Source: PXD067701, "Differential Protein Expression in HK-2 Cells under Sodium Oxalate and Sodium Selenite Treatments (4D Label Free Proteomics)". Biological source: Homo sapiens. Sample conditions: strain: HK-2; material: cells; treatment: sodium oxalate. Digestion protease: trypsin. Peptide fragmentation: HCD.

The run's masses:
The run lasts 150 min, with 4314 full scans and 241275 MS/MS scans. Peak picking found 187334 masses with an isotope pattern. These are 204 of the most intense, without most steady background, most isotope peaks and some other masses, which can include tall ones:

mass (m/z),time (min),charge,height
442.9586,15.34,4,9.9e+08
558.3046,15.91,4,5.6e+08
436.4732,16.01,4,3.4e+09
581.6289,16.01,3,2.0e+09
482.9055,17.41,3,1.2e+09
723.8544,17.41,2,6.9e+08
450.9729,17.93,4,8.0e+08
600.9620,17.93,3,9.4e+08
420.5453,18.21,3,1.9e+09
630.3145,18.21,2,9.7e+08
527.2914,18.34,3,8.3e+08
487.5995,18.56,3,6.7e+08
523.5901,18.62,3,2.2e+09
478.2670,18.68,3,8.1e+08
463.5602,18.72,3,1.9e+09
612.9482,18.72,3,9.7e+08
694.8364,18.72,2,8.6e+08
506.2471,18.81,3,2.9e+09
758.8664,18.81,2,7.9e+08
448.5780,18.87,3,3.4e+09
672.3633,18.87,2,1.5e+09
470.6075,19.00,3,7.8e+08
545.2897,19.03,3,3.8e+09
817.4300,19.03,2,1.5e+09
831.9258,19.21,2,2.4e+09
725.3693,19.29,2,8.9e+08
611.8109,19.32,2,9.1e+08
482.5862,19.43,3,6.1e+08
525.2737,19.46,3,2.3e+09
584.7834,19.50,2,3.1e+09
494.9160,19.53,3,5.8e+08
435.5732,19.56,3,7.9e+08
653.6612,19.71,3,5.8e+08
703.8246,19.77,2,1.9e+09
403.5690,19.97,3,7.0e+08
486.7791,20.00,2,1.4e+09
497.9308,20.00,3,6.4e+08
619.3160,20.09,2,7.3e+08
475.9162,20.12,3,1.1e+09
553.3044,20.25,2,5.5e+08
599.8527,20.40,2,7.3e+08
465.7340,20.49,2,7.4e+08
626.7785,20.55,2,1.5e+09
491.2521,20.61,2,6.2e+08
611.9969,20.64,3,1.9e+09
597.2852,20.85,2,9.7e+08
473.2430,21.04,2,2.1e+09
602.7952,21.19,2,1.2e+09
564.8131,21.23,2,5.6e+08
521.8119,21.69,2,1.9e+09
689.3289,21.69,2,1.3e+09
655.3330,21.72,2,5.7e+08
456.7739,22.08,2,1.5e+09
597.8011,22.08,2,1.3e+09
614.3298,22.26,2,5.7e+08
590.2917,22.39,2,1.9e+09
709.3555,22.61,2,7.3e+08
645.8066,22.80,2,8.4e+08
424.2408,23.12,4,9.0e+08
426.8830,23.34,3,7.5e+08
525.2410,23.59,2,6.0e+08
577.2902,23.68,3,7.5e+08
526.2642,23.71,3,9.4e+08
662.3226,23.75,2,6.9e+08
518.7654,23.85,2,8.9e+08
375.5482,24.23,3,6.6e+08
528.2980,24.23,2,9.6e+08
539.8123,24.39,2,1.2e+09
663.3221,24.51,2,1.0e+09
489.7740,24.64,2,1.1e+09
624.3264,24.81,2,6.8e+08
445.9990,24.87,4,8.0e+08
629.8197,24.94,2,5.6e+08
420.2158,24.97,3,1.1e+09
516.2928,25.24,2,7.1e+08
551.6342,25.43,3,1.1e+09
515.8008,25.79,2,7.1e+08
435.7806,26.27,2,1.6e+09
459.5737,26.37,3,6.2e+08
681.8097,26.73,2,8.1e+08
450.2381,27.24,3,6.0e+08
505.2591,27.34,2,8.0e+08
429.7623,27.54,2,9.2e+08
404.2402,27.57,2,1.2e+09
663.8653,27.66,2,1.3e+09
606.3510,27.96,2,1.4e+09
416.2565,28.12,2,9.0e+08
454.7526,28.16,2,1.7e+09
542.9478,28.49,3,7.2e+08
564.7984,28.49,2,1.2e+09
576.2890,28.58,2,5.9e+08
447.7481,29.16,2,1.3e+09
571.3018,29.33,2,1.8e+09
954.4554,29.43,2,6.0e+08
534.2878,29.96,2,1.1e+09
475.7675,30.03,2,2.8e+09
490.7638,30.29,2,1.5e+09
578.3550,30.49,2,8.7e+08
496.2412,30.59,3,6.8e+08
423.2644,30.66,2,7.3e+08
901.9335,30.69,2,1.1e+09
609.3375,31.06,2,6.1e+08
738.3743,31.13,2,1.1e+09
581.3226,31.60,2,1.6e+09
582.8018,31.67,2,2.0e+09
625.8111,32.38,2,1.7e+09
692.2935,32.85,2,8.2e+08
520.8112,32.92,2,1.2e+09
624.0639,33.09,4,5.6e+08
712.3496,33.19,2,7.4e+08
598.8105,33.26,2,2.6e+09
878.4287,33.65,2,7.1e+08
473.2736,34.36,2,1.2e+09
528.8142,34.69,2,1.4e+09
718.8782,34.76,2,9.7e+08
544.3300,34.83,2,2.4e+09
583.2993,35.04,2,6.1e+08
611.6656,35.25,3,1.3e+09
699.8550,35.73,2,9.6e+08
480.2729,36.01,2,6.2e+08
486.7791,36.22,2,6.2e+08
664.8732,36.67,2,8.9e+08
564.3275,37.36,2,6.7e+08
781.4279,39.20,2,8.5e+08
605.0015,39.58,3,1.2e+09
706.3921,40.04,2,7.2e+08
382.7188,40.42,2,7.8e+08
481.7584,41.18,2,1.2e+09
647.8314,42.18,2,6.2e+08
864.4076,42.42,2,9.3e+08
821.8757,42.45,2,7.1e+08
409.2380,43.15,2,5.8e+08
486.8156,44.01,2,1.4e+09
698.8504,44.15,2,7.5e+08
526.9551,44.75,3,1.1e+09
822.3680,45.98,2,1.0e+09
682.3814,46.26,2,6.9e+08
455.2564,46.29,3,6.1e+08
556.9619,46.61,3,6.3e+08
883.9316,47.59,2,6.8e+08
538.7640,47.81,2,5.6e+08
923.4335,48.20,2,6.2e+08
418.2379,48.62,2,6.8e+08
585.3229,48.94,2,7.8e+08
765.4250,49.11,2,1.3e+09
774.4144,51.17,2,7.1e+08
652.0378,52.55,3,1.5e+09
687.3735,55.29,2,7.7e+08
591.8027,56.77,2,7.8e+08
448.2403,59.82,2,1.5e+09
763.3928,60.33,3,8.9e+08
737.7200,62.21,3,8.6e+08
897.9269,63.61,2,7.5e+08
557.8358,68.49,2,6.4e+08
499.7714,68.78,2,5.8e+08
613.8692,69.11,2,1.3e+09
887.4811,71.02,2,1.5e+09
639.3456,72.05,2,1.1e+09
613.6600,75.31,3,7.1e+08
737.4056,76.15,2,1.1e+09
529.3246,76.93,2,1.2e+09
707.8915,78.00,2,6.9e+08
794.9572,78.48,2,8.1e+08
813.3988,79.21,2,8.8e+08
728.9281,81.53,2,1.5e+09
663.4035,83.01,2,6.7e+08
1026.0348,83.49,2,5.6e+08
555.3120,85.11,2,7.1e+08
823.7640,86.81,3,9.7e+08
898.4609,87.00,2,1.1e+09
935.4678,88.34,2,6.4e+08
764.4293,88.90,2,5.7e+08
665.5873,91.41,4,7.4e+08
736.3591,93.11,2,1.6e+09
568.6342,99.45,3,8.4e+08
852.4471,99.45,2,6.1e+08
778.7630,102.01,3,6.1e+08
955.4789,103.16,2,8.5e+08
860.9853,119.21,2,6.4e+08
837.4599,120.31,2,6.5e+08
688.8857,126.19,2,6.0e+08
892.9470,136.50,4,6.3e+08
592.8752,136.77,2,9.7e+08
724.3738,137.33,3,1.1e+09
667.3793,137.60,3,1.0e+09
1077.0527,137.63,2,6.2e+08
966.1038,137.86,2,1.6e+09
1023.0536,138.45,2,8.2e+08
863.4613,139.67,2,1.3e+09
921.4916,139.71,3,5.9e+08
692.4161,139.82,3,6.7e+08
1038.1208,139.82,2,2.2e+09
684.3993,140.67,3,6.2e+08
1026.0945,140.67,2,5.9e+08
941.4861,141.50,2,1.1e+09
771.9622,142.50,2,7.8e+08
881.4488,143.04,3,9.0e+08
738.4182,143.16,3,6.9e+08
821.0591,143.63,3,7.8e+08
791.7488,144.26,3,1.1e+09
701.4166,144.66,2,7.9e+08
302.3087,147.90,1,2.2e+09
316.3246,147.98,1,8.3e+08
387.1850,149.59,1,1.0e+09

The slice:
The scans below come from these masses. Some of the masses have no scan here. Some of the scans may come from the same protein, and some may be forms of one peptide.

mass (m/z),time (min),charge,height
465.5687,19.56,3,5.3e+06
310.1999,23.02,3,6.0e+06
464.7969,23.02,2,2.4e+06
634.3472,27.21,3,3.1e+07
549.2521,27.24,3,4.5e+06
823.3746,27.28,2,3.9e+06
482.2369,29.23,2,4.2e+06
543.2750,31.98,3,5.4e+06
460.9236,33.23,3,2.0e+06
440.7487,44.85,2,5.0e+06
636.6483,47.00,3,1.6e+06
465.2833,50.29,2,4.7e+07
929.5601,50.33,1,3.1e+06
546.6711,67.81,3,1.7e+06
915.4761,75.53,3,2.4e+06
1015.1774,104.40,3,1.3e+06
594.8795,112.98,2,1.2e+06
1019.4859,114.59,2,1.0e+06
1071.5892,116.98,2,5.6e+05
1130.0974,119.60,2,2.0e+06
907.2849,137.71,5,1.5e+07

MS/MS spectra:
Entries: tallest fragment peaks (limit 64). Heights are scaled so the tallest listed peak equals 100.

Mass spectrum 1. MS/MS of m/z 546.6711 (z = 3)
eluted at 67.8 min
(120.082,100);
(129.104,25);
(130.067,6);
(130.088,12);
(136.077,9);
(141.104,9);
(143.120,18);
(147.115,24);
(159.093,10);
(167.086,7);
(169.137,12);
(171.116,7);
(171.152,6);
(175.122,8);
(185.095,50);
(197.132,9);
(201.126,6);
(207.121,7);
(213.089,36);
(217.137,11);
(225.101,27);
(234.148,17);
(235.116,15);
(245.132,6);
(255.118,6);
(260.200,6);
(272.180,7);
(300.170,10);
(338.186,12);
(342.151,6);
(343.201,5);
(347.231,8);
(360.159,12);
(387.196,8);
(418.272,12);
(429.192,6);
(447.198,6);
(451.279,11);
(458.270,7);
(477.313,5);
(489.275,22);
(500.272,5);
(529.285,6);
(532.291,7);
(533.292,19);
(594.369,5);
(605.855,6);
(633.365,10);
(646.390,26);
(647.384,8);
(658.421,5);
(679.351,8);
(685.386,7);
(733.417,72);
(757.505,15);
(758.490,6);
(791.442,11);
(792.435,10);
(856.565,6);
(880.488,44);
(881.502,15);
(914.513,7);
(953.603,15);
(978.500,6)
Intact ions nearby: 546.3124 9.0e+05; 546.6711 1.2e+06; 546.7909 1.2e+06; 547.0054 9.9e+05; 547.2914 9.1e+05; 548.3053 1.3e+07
Assigned peaks: 225.10: b2; 129.10: y1-H2O; 147.12: y1; 953.60: y9; 881.50: b8; 130.09: y1-NH3; 338.19: b3; 217.14: b4-H2O^2+; 633.37: b12^2+; 685.39: b6; 856.57: y8; 260.20: y2; 343.20: b6^2+; 658.42: y6; 594.37: y11^2+; 477.31: y9^2+
ID: SHILPHPVVVADLLK
Confidence: 0.99
Protein: Nucleolar pre-ribosomal-associated protein 1 (URB1, O60287)

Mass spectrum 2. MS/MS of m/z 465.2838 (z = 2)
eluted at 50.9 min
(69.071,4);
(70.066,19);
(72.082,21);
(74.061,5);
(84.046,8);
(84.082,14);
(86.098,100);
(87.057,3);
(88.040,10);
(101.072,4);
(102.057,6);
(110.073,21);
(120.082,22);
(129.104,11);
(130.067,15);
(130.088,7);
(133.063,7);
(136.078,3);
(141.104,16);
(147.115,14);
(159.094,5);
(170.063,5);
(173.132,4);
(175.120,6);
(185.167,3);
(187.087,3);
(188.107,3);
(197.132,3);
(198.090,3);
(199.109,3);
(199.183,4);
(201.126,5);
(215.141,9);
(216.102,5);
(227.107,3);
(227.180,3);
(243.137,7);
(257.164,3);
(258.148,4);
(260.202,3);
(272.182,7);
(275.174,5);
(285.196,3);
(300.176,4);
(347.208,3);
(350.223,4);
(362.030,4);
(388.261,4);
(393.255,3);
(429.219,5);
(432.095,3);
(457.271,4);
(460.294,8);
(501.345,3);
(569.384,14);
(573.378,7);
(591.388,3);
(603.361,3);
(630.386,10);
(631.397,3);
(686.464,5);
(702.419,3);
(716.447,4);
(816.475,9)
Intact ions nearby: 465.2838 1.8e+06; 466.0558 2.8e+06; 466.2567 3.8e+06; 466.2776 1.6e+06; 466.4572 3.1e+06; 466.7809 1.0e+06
Assigned peaks: 86.10: immonium L/I; 147.12: y1; 84.08: immonium K-NH3; 129.10: y1-H2O; 816.48: y6; 215.14: a2; 84.05: immonium E-H2O; 243.14: b2; 130.09: y1-NH3; 102.06: immonium E; 275.17: y2; 159.09: immonium W; 429.22: b3; 258.15: y2-NH3; 388.26: y3; 101.07: immonium Q; 501.35: y4; 257.16: y2-H2O
ID: LEWLLQK
Confidence: 0.90
Protein: DNA polymerase epsilon catalytic subunit A (POLE, Q07864)

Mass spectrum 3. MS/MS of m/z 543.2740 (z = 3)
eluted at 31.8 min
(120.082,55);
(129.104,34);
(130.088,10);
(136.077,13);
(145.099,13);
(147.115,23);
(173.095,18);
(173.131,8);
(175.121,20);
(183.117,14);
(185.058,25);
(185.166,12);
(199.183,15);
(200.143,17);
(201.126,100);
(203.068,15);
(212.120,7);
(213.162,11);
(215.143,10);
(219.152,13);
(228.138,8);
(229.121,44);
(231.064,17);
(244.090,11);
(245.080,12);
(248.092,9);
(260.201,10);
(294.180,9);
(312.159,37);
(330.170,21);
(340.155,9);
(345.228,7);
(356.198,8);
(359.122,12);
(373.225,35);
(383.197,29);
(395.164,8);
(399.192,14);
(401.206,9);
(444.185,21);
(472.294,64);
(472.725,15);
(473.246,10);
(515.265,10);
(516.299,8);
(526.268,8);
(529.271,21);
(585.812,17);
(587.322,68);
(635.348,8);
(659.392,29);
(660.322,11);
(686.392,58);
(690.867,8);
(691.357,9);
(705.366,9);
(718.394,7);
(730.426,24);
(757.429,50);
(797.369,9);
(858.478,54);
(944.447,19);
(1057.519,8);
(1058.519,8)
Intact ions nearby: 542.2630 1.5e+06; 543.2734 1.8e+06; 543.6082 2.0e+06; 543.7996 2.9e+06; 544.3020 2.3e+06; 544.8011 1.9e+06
Assigned peaks: no ion series assigned
ID: unidentified

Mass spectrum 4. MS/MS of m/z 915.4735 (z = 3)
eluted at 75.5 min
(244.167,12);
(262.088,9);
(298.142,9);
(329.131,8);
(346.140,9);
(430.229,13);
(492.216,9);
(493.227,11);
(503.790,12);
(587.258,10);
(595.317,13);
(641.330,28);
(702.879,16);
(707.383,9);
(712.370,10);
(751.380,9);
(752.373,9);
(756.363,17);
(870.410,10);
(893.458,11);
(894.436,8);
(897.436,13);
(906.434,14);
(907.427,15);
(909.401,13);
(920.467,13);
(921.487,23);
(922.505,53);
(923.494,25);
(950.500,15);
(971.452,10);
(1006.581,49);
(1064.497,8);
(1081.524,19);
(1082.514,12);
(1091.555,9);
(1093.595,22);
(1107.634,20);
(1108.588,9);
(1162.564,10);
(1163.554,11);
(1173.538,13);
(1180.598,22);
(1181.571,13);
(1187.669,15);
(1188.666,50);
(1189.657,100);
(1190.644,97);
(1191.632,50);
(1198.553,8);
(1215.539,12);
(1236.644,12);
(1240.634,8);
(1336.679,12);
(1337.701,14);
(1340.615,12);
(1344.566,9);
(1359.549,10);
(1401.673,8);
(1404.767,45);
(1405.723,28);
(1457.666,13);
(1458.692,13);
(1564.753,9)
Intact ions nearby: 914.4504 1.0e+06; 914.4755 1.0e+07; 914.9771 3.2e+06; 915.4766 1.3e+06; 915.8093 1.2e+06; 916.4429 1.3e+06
Assigned peaks: 1006.58: y10; 1404.77: y14; 1180.60: b10; 1107.63: y11; 1081.52: b9; 702.88: y14^2+; 950.50: b8; 503.79: y10^2+; 1236.64: y12; 1340.62: b11; 893.46: b7; 1163.55: b10-NH3; 1162.56: b10-H2O; 1564.75: y15; 298.14: internal PAE; 707.38: b6; 329.13: internal C[+57.0215]PA; 1064.50: b9-NH3
ID: QLHNTLWGMVC[+57.0215]PAETPEGHAVGLVK
Confidence: 0.90
Protein: DNA-directed RNA polymerase II subunit RPB2 (POLR2B, P30876)

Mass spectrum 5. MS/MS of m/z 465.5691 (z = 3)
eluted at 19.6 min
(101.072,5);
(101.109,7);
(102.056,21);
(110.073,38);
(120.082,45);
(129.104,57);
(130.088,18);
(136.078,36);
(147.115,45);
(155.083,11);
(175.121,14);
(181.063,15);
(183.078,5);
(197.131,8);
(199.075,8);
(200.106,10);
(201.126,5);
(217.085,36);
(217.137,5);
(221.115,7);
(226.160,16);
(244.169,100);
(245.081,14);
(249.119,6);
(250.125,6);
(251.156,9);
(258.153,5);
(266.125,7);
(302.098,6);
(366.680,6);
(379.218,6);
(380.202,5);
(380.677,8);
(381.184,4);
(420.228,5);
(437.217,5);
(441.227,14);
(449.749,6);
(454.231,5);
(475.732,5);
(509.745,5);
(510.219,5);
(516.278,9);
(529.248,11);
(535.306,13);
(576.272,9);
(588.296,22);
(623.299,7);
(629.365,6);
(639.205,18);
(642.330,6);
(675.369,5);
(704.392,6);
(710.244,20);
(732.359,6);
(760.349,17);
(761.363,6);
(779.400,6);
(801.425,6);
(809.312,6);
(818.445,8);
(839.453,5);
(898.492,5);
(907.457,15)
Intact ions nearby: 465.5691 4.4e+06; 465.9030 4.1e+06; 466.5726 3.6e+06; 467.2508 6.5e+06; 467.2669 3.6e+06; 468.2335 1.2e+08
Assigned peaks: 244.17: y2; 129.10: y1-H2O; 147.12: y1; 110.07: immonium H; 136.08: immonium Y; 217.09: a2; 102.06: immonium E; 130.09: y1-NH3; 760.35: b7; 226.16: y2-H2O; 245.08: b2; 529.25: internal HIYD; 576.27: b10^2+; 380.68: b7^2+; 101.11: immonium K; 302.10: b3; 437.22: b8^2+; 509.75: b9-H2O^2+
ID: DEGAHLHIYDPK
Confidence: 0.99
Protein: UDP-glucose 6-dehydrogenase (UGDH, O60701)

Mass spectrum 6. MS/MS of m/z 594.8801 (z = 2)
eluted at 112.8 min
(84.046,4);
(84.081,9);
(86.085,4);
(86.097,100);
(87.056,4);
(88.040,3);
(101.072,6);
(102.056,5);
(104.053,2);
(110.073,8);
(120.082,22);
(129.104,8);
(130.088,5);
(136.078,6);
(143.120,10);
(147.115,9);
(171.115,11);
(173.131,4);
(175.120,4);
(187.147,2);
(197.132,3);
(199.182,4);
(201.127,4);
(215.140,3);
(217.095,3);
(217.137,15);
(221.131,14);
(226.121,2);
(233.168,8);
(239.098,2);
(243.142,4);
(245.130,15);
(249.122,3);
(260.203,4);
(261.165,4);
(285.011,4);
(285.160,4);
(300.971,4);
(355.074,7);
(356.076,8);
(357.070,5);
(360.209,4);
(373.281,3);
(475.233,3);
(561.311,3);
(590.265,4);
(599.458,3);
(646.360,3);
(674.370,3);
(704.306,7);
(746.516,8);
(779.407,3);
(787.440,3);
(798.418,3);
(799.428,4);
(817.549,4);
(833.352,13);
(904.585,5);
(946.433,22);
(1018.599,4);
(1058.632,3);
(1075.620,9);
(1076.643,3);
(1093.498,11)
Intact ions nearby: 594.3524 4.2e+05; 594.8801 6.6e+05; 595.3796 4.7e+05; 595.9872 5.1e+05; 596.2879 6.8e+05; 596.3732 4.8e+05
Assigned peaks: 86.10: immonium L/I; 120.08: immonium F; 171.12: b2; 143.12: a2; 84.08: immonium K-NH3; 147.12: y1; 129.10: y1-H2O; 746.52: y6; 904.59: y8; 130.09: y1-NH3; 87.06: immonium N; 817.55: y7; 260.20: y2; 285.16: b3; 799.43: b8-NH3; 599.46: y5; 1058.63: y10-NH3; 373.28: y3
ID: IGNSAFLLILK
Confidence: 0.99
Protein: Alpha-mannosidase 2 (MAN2A1, Q16706)

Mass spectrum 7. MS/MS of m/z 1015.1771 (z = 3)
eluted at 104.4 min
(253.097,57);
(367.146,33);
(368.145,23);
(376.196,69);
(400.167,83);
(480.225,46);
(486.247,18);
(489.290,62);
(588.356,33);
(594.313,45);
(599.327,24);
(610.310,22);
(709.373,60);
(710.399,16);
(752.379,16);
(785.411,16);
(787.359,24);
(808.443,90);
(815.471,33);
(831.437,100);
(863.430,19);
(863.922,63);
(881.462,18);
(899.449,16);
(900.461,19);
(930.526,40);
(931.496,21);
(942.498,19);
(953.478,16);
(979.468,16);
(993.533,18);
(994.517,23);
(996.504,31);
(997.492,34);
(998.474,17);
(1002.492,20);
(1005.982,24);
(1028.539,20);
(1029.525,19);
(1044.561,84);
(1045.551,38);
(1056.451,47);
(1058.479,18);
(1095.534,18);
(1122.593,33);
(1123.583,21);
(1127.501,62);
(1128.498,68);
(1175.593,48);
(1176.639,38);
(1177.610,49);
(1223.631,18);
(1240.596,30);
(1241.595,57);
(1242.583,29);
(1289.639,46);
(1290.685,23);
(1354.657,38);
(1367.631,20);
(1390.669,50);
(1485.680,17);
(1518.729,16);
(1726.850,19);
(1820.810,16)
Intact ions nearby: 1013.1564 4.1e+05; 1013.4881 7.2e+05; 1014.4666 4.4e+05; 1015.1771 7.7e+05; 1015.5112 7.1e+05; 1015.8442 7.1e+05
Assigned peaks: 831.44: y7; 808.44: b7; 1044.56: y9; 400.17: b3; 376.20: y3; 489.29: y4; 709.37: b6; 253.10: b2; 1390.67: y12; 1175.59: y10; 1289.64: y11; 930.53: y8; 588.36: y5; 1122.59: b9; 994.52: b8; 610.31: b5; 1223.63: b10; 1518.73: y13
ID: DHFPLVVWQTGSGTQTNMNVNEVISNR
Confidence: 0.99
Protein: Fumarate hydratase, mitochondrial (FH, P07954)

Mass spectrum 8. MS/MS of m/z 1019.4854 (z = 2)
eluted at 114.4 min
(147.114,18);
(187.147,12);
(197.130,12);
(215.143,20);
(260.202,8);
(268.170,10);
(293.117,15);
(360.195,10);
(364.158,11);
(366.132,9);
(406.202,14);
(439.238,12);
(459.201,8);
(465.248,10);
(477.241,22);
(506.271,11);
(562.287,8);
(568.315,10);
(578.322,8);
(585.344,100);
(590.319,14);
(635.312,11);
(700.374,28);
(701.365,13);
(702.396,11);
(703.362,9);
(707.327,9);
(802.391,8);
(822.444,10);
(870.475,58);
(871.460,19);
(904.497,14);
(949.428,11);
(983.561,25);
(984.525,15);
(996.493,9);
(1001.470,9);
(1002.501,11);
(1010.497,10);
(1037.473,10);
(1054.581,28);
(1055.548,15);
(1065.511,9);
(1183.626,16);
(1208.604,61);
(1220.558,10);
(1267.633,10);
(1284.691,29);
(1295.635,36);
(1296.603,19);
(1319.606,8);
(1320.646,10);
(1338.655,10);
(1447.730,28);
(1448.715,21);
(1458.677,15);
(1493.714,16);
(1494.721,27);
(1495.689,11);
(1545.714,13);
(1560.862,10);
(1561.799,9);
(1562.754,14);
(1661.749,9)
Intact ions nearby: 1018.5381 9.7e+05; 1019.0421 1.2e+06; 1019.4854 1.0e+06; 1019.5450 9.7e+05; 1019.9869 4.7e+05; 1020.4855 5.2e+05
Assigned peaks: 1208.60: y10; 1295.64: y11; 215.14: b2; 147.11: y1; 1458.68: y12; 1545.71: y13; 197.13: b2-H2O; 187.15: a2; 506.27: y4; 635.31: y5; 1010.50: parent-H2O^2+; 360.20: b3-H2O; 366.13: internal YDS; 996.49: y8; 260.20: y2
ID: LTYDSYSPDTFLEMDLK
Confidence: 0.99
Protein: Alpha-mannosidase 2 (MAN2A1, Q16706)
Another precursor seems to contribute: LAYELYTEALGIDPNNIK (2+), giving 477.24: b4; 585.34: y5; 700.37: y6; 870.48: y8; 983.56: y9; 1284.69: y12

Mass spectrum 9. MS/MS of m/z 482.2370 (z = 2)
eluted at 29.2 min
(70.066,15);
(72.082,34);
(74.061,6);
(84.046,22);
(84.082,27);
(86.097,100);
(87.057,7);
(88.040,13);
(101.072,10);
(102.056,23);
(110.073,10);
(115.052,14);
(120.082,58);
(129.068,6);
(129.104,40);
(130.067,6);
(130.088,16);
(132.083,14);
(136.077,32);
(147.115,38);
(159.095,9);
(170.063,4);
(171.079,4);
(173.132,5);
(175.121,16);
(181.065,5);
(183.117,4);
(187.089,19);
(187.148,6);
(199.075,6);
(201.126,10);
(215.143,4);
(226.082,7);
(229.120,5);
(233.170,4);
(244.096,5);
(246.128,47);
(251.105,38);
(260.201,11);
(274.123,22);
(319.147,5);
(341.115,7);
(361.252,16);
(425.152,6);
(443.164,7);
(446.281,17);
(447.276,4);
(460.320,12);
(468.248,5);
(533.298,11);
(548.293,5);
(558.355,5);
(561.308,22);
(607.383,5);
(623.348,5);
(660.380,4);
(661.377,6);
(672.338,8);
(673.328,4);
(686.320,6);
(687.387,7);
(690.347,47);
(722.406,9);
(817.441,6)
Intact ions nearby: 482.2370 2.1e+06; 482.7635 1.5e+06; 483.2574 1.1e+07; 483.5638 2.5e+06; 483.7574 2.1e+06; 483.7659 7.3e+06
Assigned peaks: 86.10: immonium L/I; 246.13: a2; 690.35: y6; 102.06: immonium E; 84.05: immonium E-H2O; 561.31: y5; 274.12: b2; 446.28: y4; 175.12: y1; 88.04: immonium D; 159.10: immonium W; 672.34: y6-H2O; 673.33: y6-NH3
ID: SWEDALSR
Confidence: 0.98
Protein: NADH-ubiquinone oxidoreductase 75 kDa subunit, mitochondrial (NDUFS1, P28331)

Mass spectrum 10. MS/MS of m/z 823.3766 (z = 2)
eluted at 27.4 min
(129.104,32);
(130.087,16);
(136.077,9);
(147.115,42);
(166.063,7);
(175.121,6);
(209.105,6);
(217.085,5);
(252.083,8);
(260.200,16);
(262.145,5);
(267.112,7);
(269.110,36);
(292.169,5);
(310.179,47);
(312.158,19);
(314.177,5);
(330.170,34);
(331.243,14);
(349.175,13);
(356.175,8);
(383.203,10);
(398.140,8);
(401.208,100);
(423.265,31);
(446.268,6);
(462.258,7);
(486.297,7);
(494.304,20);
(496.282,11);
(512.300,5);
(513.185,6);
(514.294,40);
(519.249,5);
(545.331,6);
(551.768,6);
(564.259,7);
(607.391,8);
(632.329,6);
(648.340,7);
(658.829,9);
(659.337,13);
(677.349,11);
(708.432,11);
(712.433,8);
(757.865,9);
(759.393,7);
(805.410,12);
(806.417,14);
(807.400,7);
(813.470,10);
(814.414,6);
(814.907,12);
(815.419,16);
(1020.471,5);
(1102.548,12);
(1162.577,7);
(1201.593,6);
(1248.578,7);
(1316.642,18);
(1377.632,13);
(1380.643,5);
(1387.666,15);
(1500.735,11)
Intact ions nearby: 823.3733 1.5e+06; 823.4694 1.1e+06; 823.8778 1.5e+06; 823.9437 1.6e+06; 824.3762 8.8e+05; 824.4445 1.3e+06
Assigned peaks: 147.12: y1; 269.11: b2; 129.10: y1-H2O; 130.09: y1-NH3; 1377.63: y11; 349.18: y3; 1248.58: y10; 648.34: y5; 462.26: y4; 513.19: b4; 262.15: y2; 1020.47: y8
ID: MHEDINEEWISDK
Confidence: 0.99
Protein: NADH-ubiquinone oxidoreductase 75 kDa subunit, mitochondrial (NDUFS1, P28331)
Another precursor seems to contribute: RQVQSLTC[+57.0215]EVDALK (2+), giving 260.20: y2; 446.27: y4; 512.30: b4; 545.33: y5; 813.47: b7; 1102.55: b9; 1316.64: b11

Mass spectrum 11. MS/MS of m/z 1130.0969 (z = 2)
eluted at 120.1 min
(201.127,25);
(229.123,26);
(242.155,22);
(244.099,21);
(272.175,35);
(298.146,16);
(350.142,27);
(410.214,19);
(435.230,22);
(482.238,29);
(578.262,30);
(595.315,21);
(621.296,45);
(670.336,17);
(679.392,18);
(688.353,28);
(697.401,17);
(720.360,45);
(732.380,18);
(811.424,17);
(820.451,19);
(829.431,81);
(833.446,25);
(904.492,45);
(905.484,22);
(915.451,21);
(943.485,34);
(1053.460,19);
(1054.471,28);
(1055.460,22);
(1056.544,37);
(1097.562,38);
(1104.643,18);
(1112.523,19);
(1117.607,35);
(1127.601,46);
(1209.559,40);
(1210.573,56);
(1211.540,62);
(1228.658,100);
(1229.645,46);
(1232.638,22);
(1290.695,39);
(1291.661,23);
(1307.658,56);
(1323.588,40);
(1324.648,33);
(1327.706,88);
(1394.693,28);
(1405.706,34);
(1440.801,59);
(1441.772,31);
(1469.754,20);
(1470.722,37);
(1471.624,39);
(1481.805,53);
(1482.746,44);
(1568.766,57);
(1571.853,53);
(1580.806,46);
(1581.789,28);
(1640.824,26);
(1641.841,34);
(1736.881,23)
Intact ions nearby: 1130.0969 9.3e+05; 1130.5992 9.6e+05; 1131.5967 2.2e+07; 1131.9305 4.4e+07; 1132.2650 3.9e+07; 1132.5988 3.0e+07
Assigned peaks: 1228.66: y11; 1327.71: y12; 829.43: y7; 1440.80: y13; 1571.85: y14; 1127.60: y10; 1056.54: y9; 943.49: y8; 482.24: y4; 688.35: b6; 595.32: y5; 915.45: b8-NH3; 732.38: y6; 811.42: y7-H2O; 670.34: b6-H2O
ID: LMNESLMLVTALNPHIGYDK
Confidence: 0.90
Protein: Fumarate hydratase, mitochondrial (FH, P07954)

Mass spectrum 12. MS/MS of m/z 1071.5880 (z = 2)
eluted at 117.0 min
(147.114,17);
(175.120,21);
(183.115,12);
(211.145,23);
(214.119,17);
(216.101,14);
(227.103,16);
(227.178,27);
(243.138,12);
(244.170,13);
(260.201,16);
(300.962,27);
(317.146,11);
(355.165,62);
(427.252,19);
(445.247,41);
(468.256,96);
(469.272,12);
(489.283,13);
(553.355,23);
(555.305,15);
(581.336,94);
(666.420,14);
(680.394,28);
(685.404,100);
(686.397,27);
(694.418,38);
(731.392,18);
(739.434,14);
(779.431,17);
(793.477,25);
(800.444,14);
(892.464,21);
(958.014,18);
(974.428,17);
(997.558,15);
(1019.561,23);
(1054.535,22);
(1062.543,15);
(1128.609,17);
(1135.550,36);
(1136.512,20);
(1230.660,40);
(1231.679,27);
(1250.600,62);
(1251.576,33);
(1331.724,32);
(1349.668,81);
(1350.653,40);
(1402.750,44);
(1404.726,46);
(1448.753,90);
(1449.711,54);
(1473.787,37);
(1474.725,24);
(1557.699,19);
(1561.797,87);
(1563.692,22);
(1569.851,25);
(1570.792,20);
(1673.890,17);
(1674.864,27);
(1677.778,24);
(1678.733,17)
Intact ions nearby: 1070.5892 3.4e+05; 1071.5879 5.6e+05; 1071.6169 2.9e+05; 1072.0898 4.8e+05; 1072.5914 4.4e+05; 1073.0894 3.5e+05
Assigned peaks: 468.26: b4; 581.34: b5; 1448.75: y13; 1561.80: y14; 1349.67: y12; 1250.60: y11; 355.17: internal PEQ; 694.42: b6; 1135.55: y10; 793.48: b7; 211.15: b2; 731.39: y6; 147.11: y1; 260.20: y2; 666.42: a6
ID: IPEQIIVVDSSMVENEVIK
Confidence: 0.99
Protein: General transcription factor 3C polypeptide 1 (GTF3C1, Q12789)

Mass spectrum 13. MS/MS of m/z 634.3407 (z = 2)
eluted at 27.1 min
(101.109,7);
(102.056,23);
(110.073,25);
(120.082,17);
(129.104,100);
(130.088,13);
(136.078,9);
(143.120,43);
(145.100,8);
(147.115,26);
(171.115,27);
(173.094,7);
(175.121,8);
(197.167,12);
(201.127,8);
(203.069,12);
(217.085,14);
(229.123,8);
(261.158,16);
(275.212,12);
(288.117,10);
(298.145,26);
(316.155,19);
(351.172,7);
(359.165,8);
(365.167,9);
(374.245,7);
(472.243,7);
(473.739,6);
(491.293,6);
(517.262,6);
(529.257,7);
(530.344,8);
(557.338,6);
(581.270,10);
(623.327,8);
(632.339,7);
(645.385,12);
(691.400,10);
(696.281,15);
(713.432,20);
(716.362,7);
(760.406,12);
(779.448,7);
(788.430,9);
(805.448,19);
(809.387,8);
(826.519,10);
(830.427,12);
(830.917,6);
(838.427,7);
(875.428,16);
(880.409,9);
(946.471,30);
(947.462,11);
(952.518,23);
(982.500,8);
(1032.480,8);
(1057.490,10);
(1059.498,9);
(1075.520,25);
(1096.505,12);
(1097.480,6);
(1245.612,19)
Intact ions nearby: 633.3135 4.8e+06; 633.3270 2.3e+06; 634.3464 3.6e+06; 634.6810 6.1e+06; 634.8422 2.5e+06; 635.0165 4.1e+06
Assigned peaks: 129.10: y1-H2O; 147.12: y1; 298.15: b3-H2O; 952.52: y8; 316.16: b3; 805.45: y7; 120.08: immonium F; 130.09: y1-NH3; 275.21: y2; 203.07: b2; 691.40: y6; 788.43: y7-NH3; 101.11: immonium K; 491.29: y4
ID: DSLFNTVTDKK
Confidence: 0.99
Protein: UDP-glucose 6-dehydrogenase (UGDH, O60701)

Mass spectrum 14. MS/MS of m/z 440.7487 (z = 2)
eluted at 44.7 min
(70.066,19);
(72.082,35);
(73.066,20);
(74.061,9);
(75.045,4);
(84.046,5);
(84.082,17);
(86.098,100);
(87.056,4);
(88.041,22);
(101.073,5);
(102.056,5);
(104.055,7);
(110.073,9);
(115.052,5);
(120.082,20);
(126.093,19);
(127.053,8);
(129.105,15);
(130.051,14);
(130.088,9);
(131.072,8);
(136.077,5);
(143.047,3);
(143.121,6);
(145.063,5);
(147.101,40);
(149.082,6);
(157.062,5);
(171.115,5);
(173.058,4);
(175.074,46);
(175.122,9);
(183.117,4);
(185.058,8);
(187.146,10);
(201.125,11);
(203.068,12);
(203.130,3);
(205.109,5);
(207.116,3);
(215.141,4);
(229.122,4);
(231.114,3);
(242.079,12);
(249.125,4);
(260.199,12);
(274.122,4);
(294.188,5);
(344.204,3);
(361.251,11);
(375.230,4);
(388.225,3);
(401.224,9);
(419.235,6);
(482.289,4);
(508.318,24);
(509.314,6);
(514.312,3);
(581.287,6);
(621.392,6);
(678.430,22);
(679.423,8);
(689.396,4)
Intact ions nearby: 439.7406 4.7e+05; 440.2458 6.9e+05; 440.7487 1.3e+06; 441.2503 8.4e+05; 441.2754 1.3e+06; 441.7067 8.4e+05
Assigned peaks: 86.10: immonium L/I; 175.07: a2; 508.32: y4; 678.43: y6; 88.04: a1; 120.08: immonium F; 84.08: immonium K-NH3; 203.07: b2; 260.20: y2; 242.08: b3-H2O; 361.25: y3; 187.15: internal TI-CO; 130.09: y1-NH3; 74.06: immonium T; 127.05: internal SG-H2O; 185.06: b2-H2O; 143.12: internal GI-CO; 621.39: y5; 419.24: internal GIFT; 145.06: internal SG; 171.12: internal GI; 249.13: internal FT; 215.14: internal TI; 231.11: internal FT-H2O
ID: DSGIFTIK
Confidence: 0.99
Protein: Alpha-mannosidase 2 (MAN2A1, Q16706)

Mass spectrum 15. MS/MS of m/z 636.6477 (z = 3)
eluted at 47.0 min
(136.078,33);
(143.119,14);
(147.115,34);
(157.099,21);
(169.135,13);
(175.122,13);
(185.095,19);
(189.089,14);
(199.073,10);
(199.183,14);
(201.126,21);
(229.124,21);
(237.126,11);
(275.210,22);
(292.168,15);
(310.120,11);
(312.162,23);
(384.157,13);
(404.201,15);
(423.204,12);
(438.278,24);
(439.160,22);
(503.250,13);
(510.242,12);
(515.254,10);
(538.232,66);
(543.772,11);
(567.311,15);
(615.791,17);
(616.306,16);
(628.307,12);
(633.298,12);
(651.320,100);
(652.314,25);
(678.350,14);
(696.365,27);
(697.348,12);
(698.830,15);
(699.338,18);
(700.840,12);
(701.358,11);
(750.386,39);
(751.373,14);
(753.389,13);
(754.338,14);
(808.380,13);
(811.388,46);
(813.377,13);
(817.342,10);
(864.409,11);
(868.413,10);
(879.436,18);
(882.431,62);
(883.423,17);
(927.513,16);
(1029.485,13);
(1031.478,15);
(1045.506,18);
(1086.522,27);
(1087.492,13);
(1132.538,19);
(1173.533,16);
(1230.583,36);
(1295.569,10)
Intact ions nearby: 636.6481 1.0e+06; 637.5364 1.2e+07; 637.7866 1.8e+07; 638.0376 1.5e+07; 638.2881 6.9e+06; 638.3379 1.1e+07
Assigned peaks: 147.12: y1; 136.08: immonium Y; 157.10: a2; 1132.54: y10; 185.10: b2; 699.34: y12^2+ isotope; 1031.48: y9; 698.83: y12^2+; 503.25: y5; 753.39: y7; 868.41: y8; 1295.57: y11
ID: SPVDLTYTYDHLGDSPK
Confidence: 0.95
Protein: NADH-ubiquinone oxidoreductase 75 kDa subunit, mitochondrial (NDUFS1, P28331)

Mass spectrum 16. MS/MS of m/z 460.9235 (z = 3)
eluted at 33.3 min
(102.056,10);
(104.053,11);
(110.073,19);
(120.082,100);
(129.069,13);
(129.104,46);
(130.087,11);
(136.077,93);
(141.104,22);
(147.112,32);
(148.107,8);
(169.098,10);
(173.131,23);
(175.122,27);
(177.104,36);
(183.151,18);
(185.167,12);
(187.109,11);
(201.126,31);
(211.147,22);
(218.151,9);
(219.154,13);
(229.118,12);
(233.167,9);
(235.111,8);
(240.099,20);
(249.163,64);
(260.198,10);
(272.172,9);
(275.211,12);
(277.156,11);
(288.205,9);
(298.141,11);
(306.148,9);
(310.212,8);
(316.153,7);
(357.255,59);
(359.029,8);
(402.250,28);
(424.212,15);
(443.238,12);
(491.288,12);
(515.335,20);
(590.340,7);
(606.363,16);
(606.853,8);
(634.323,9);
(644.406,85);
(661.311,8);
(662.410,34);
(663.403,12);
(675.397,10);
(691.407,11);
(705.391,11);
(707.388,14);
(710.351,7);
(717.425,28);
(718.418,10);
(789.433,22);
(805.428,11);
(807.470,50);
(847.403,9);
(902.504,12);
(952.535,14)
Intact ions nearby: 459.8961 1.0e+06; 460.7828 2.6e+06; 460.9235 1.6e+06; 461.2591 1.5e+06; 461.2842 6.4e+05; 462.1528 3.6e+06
Compared with scan 13, this peptide measures about 113.08 Da heavier. The peaks in common include scan 13's y1, y2, y4 and y6. Shifted by that mass: that scan's b2 to 316.15 (b3 here).
Assigned peaks: 120.08: immonium F; 129.10: y1-H2O; 147.11: y1; 201.13: a2; 275.21: y2; 491.29: y4; 229.12: b2; 691.41: y6; 187.11: y3-NH3^2+; 805.43: y7; 298.14: b3-H2O; 130.09: y1-NH3; 634.32: y11^2+; 590.34: y5; 316.15: b3
ID: IDSLFNTVTDKK
Confidence: 0.98
Protein: UDP-glucose 6-dehydrogenase (UGDH, O60701)

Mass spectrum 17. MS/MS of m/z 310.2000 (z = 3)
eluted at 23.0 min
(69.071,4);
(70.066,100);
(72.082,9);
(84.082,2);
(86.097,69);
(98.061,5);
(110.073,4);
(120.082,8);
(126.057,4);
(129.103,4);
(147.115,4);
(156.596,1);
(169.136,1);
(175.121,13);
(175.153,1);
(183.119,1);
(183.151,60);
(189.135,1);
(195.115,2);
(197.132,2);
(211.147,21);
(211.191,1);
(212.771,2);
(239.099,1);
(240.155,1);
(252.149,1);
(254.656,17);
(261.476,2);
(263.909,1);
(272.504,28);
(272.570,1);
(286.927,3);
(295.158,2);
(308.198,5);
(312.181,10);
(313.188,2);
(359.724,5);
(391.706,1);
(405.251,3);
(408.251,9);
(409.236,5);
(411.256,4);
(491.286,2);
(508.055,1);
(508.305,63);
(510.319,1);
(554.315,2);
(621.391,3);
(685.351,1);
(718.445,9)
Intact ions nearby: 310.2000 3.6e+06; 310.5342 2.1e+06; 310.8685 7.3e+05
Assigned peaks: 70.07: immonium P; 86.10: immonium L/I; 508.31: y4; 183.15: a2; 272.50: y7^3+; 211.15: b2; 254.66: y4^2+; 175.12: y1; 312.18: y2; 408.25: y7^2+; 72.08: immonium V; 718.45: y6; 308.20: b3; 359.72: y6^2+; 110.07: immonium H; 411.26: y3; 405.25: internal PPIP; 621.39: y5; 197.13: internal PV; 295.16: y2-NH3; 195.12: internal PP; 156.60: y2^2+; 240.16: y6^3+; 169.14: internal PV-CO
ID: IPPIPVHR
Confidence: 0.99
Protein: General transcription factor 3C polypeptide 1 (GTF3C1, Q12789)

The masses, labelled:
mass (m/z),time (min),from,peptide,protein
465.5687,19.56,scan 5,DEGAHLHIYDPK,UGDH
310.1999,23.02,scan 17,IPPIPVHR,GTF3C1
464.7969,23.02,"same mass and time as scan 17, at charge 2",IPPIPVHR,GTF3C1
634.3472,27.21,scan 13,DSLFNTVTDKK,UGDH
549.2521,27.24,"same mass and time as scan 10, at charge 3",MHEDINEEWISDK,NDUFS1
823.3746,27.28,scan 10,MHEDINEEWISDK,NDUFS1
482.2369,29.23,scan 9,SWEDALSR,NDUFS1
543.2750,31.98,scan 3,unassigned,-
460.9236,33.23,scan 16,IDSLFNTVTDKK,UGDH
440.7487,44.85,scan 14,DSGIFTIK,MAN2A1
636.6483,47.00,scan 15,SPVDLTYTYDHLGDSPK,NDUFS1
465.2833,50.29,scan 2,LEWLLQK,POLE
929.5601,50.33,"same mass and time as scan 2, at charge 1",LEWLLQK,POLE
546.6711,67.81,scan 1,SHILPHPVVVADLLK,URB1
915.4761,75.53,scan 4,QLHNTLWGMVC[+57.0215]PAETPEGHAVGLVK,POLR2B
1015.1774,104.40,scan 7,DHFPLVVWQTGSGTQTNMNVNEVISNR,FH
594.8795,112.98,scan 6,IGNSAFLLILK,MAN2A1
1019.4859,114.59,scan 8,LTYDSYSPDTFLEMDLK,MAN2A1
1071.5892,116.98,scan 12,IPEQIIVVDSSMVENEVIK,GTF3C1
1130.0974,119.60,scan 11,LMNESLMLVTALNPHIGYDK,FH
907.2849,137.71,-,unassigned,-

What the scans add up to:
- Scans 5, 13 and 16: 3 peptides of UDP-glucose 6-dehydrogenase (UGDH, O60701). These scans cover residues 319-330 and 359-370 of its 494 residues.
- Scans 6, 8 and 14: 3 peptides of Alpha-mannosidase 2 (MAN2A1, Q16706). These scans cover residues 599-609, 612-628 and 742-749 of its 1144 residues.
- Scans 7 and 11: 2 peptides of Fumarate hydratase, mitochondrial (FH, P07954). These scans cover residues 134-160 and 448-467 of its 510 residues.
- Scans 9, 10 and 15: 3 peptides of NADH-ubiquinone oxidoreductase 75 kDa subunit, mitochondrial (NDUFS1, P28331). These scans cover residues 277-289, 318-325 and 434-450 of its 727 residues.
- Scans 12 and 17: 2 peptides of General transcription factor 3C polypeptide 1 (GTF3C1, Q12789). These scans cover residues 889-896 and 1586-1604 of its 2109 residues.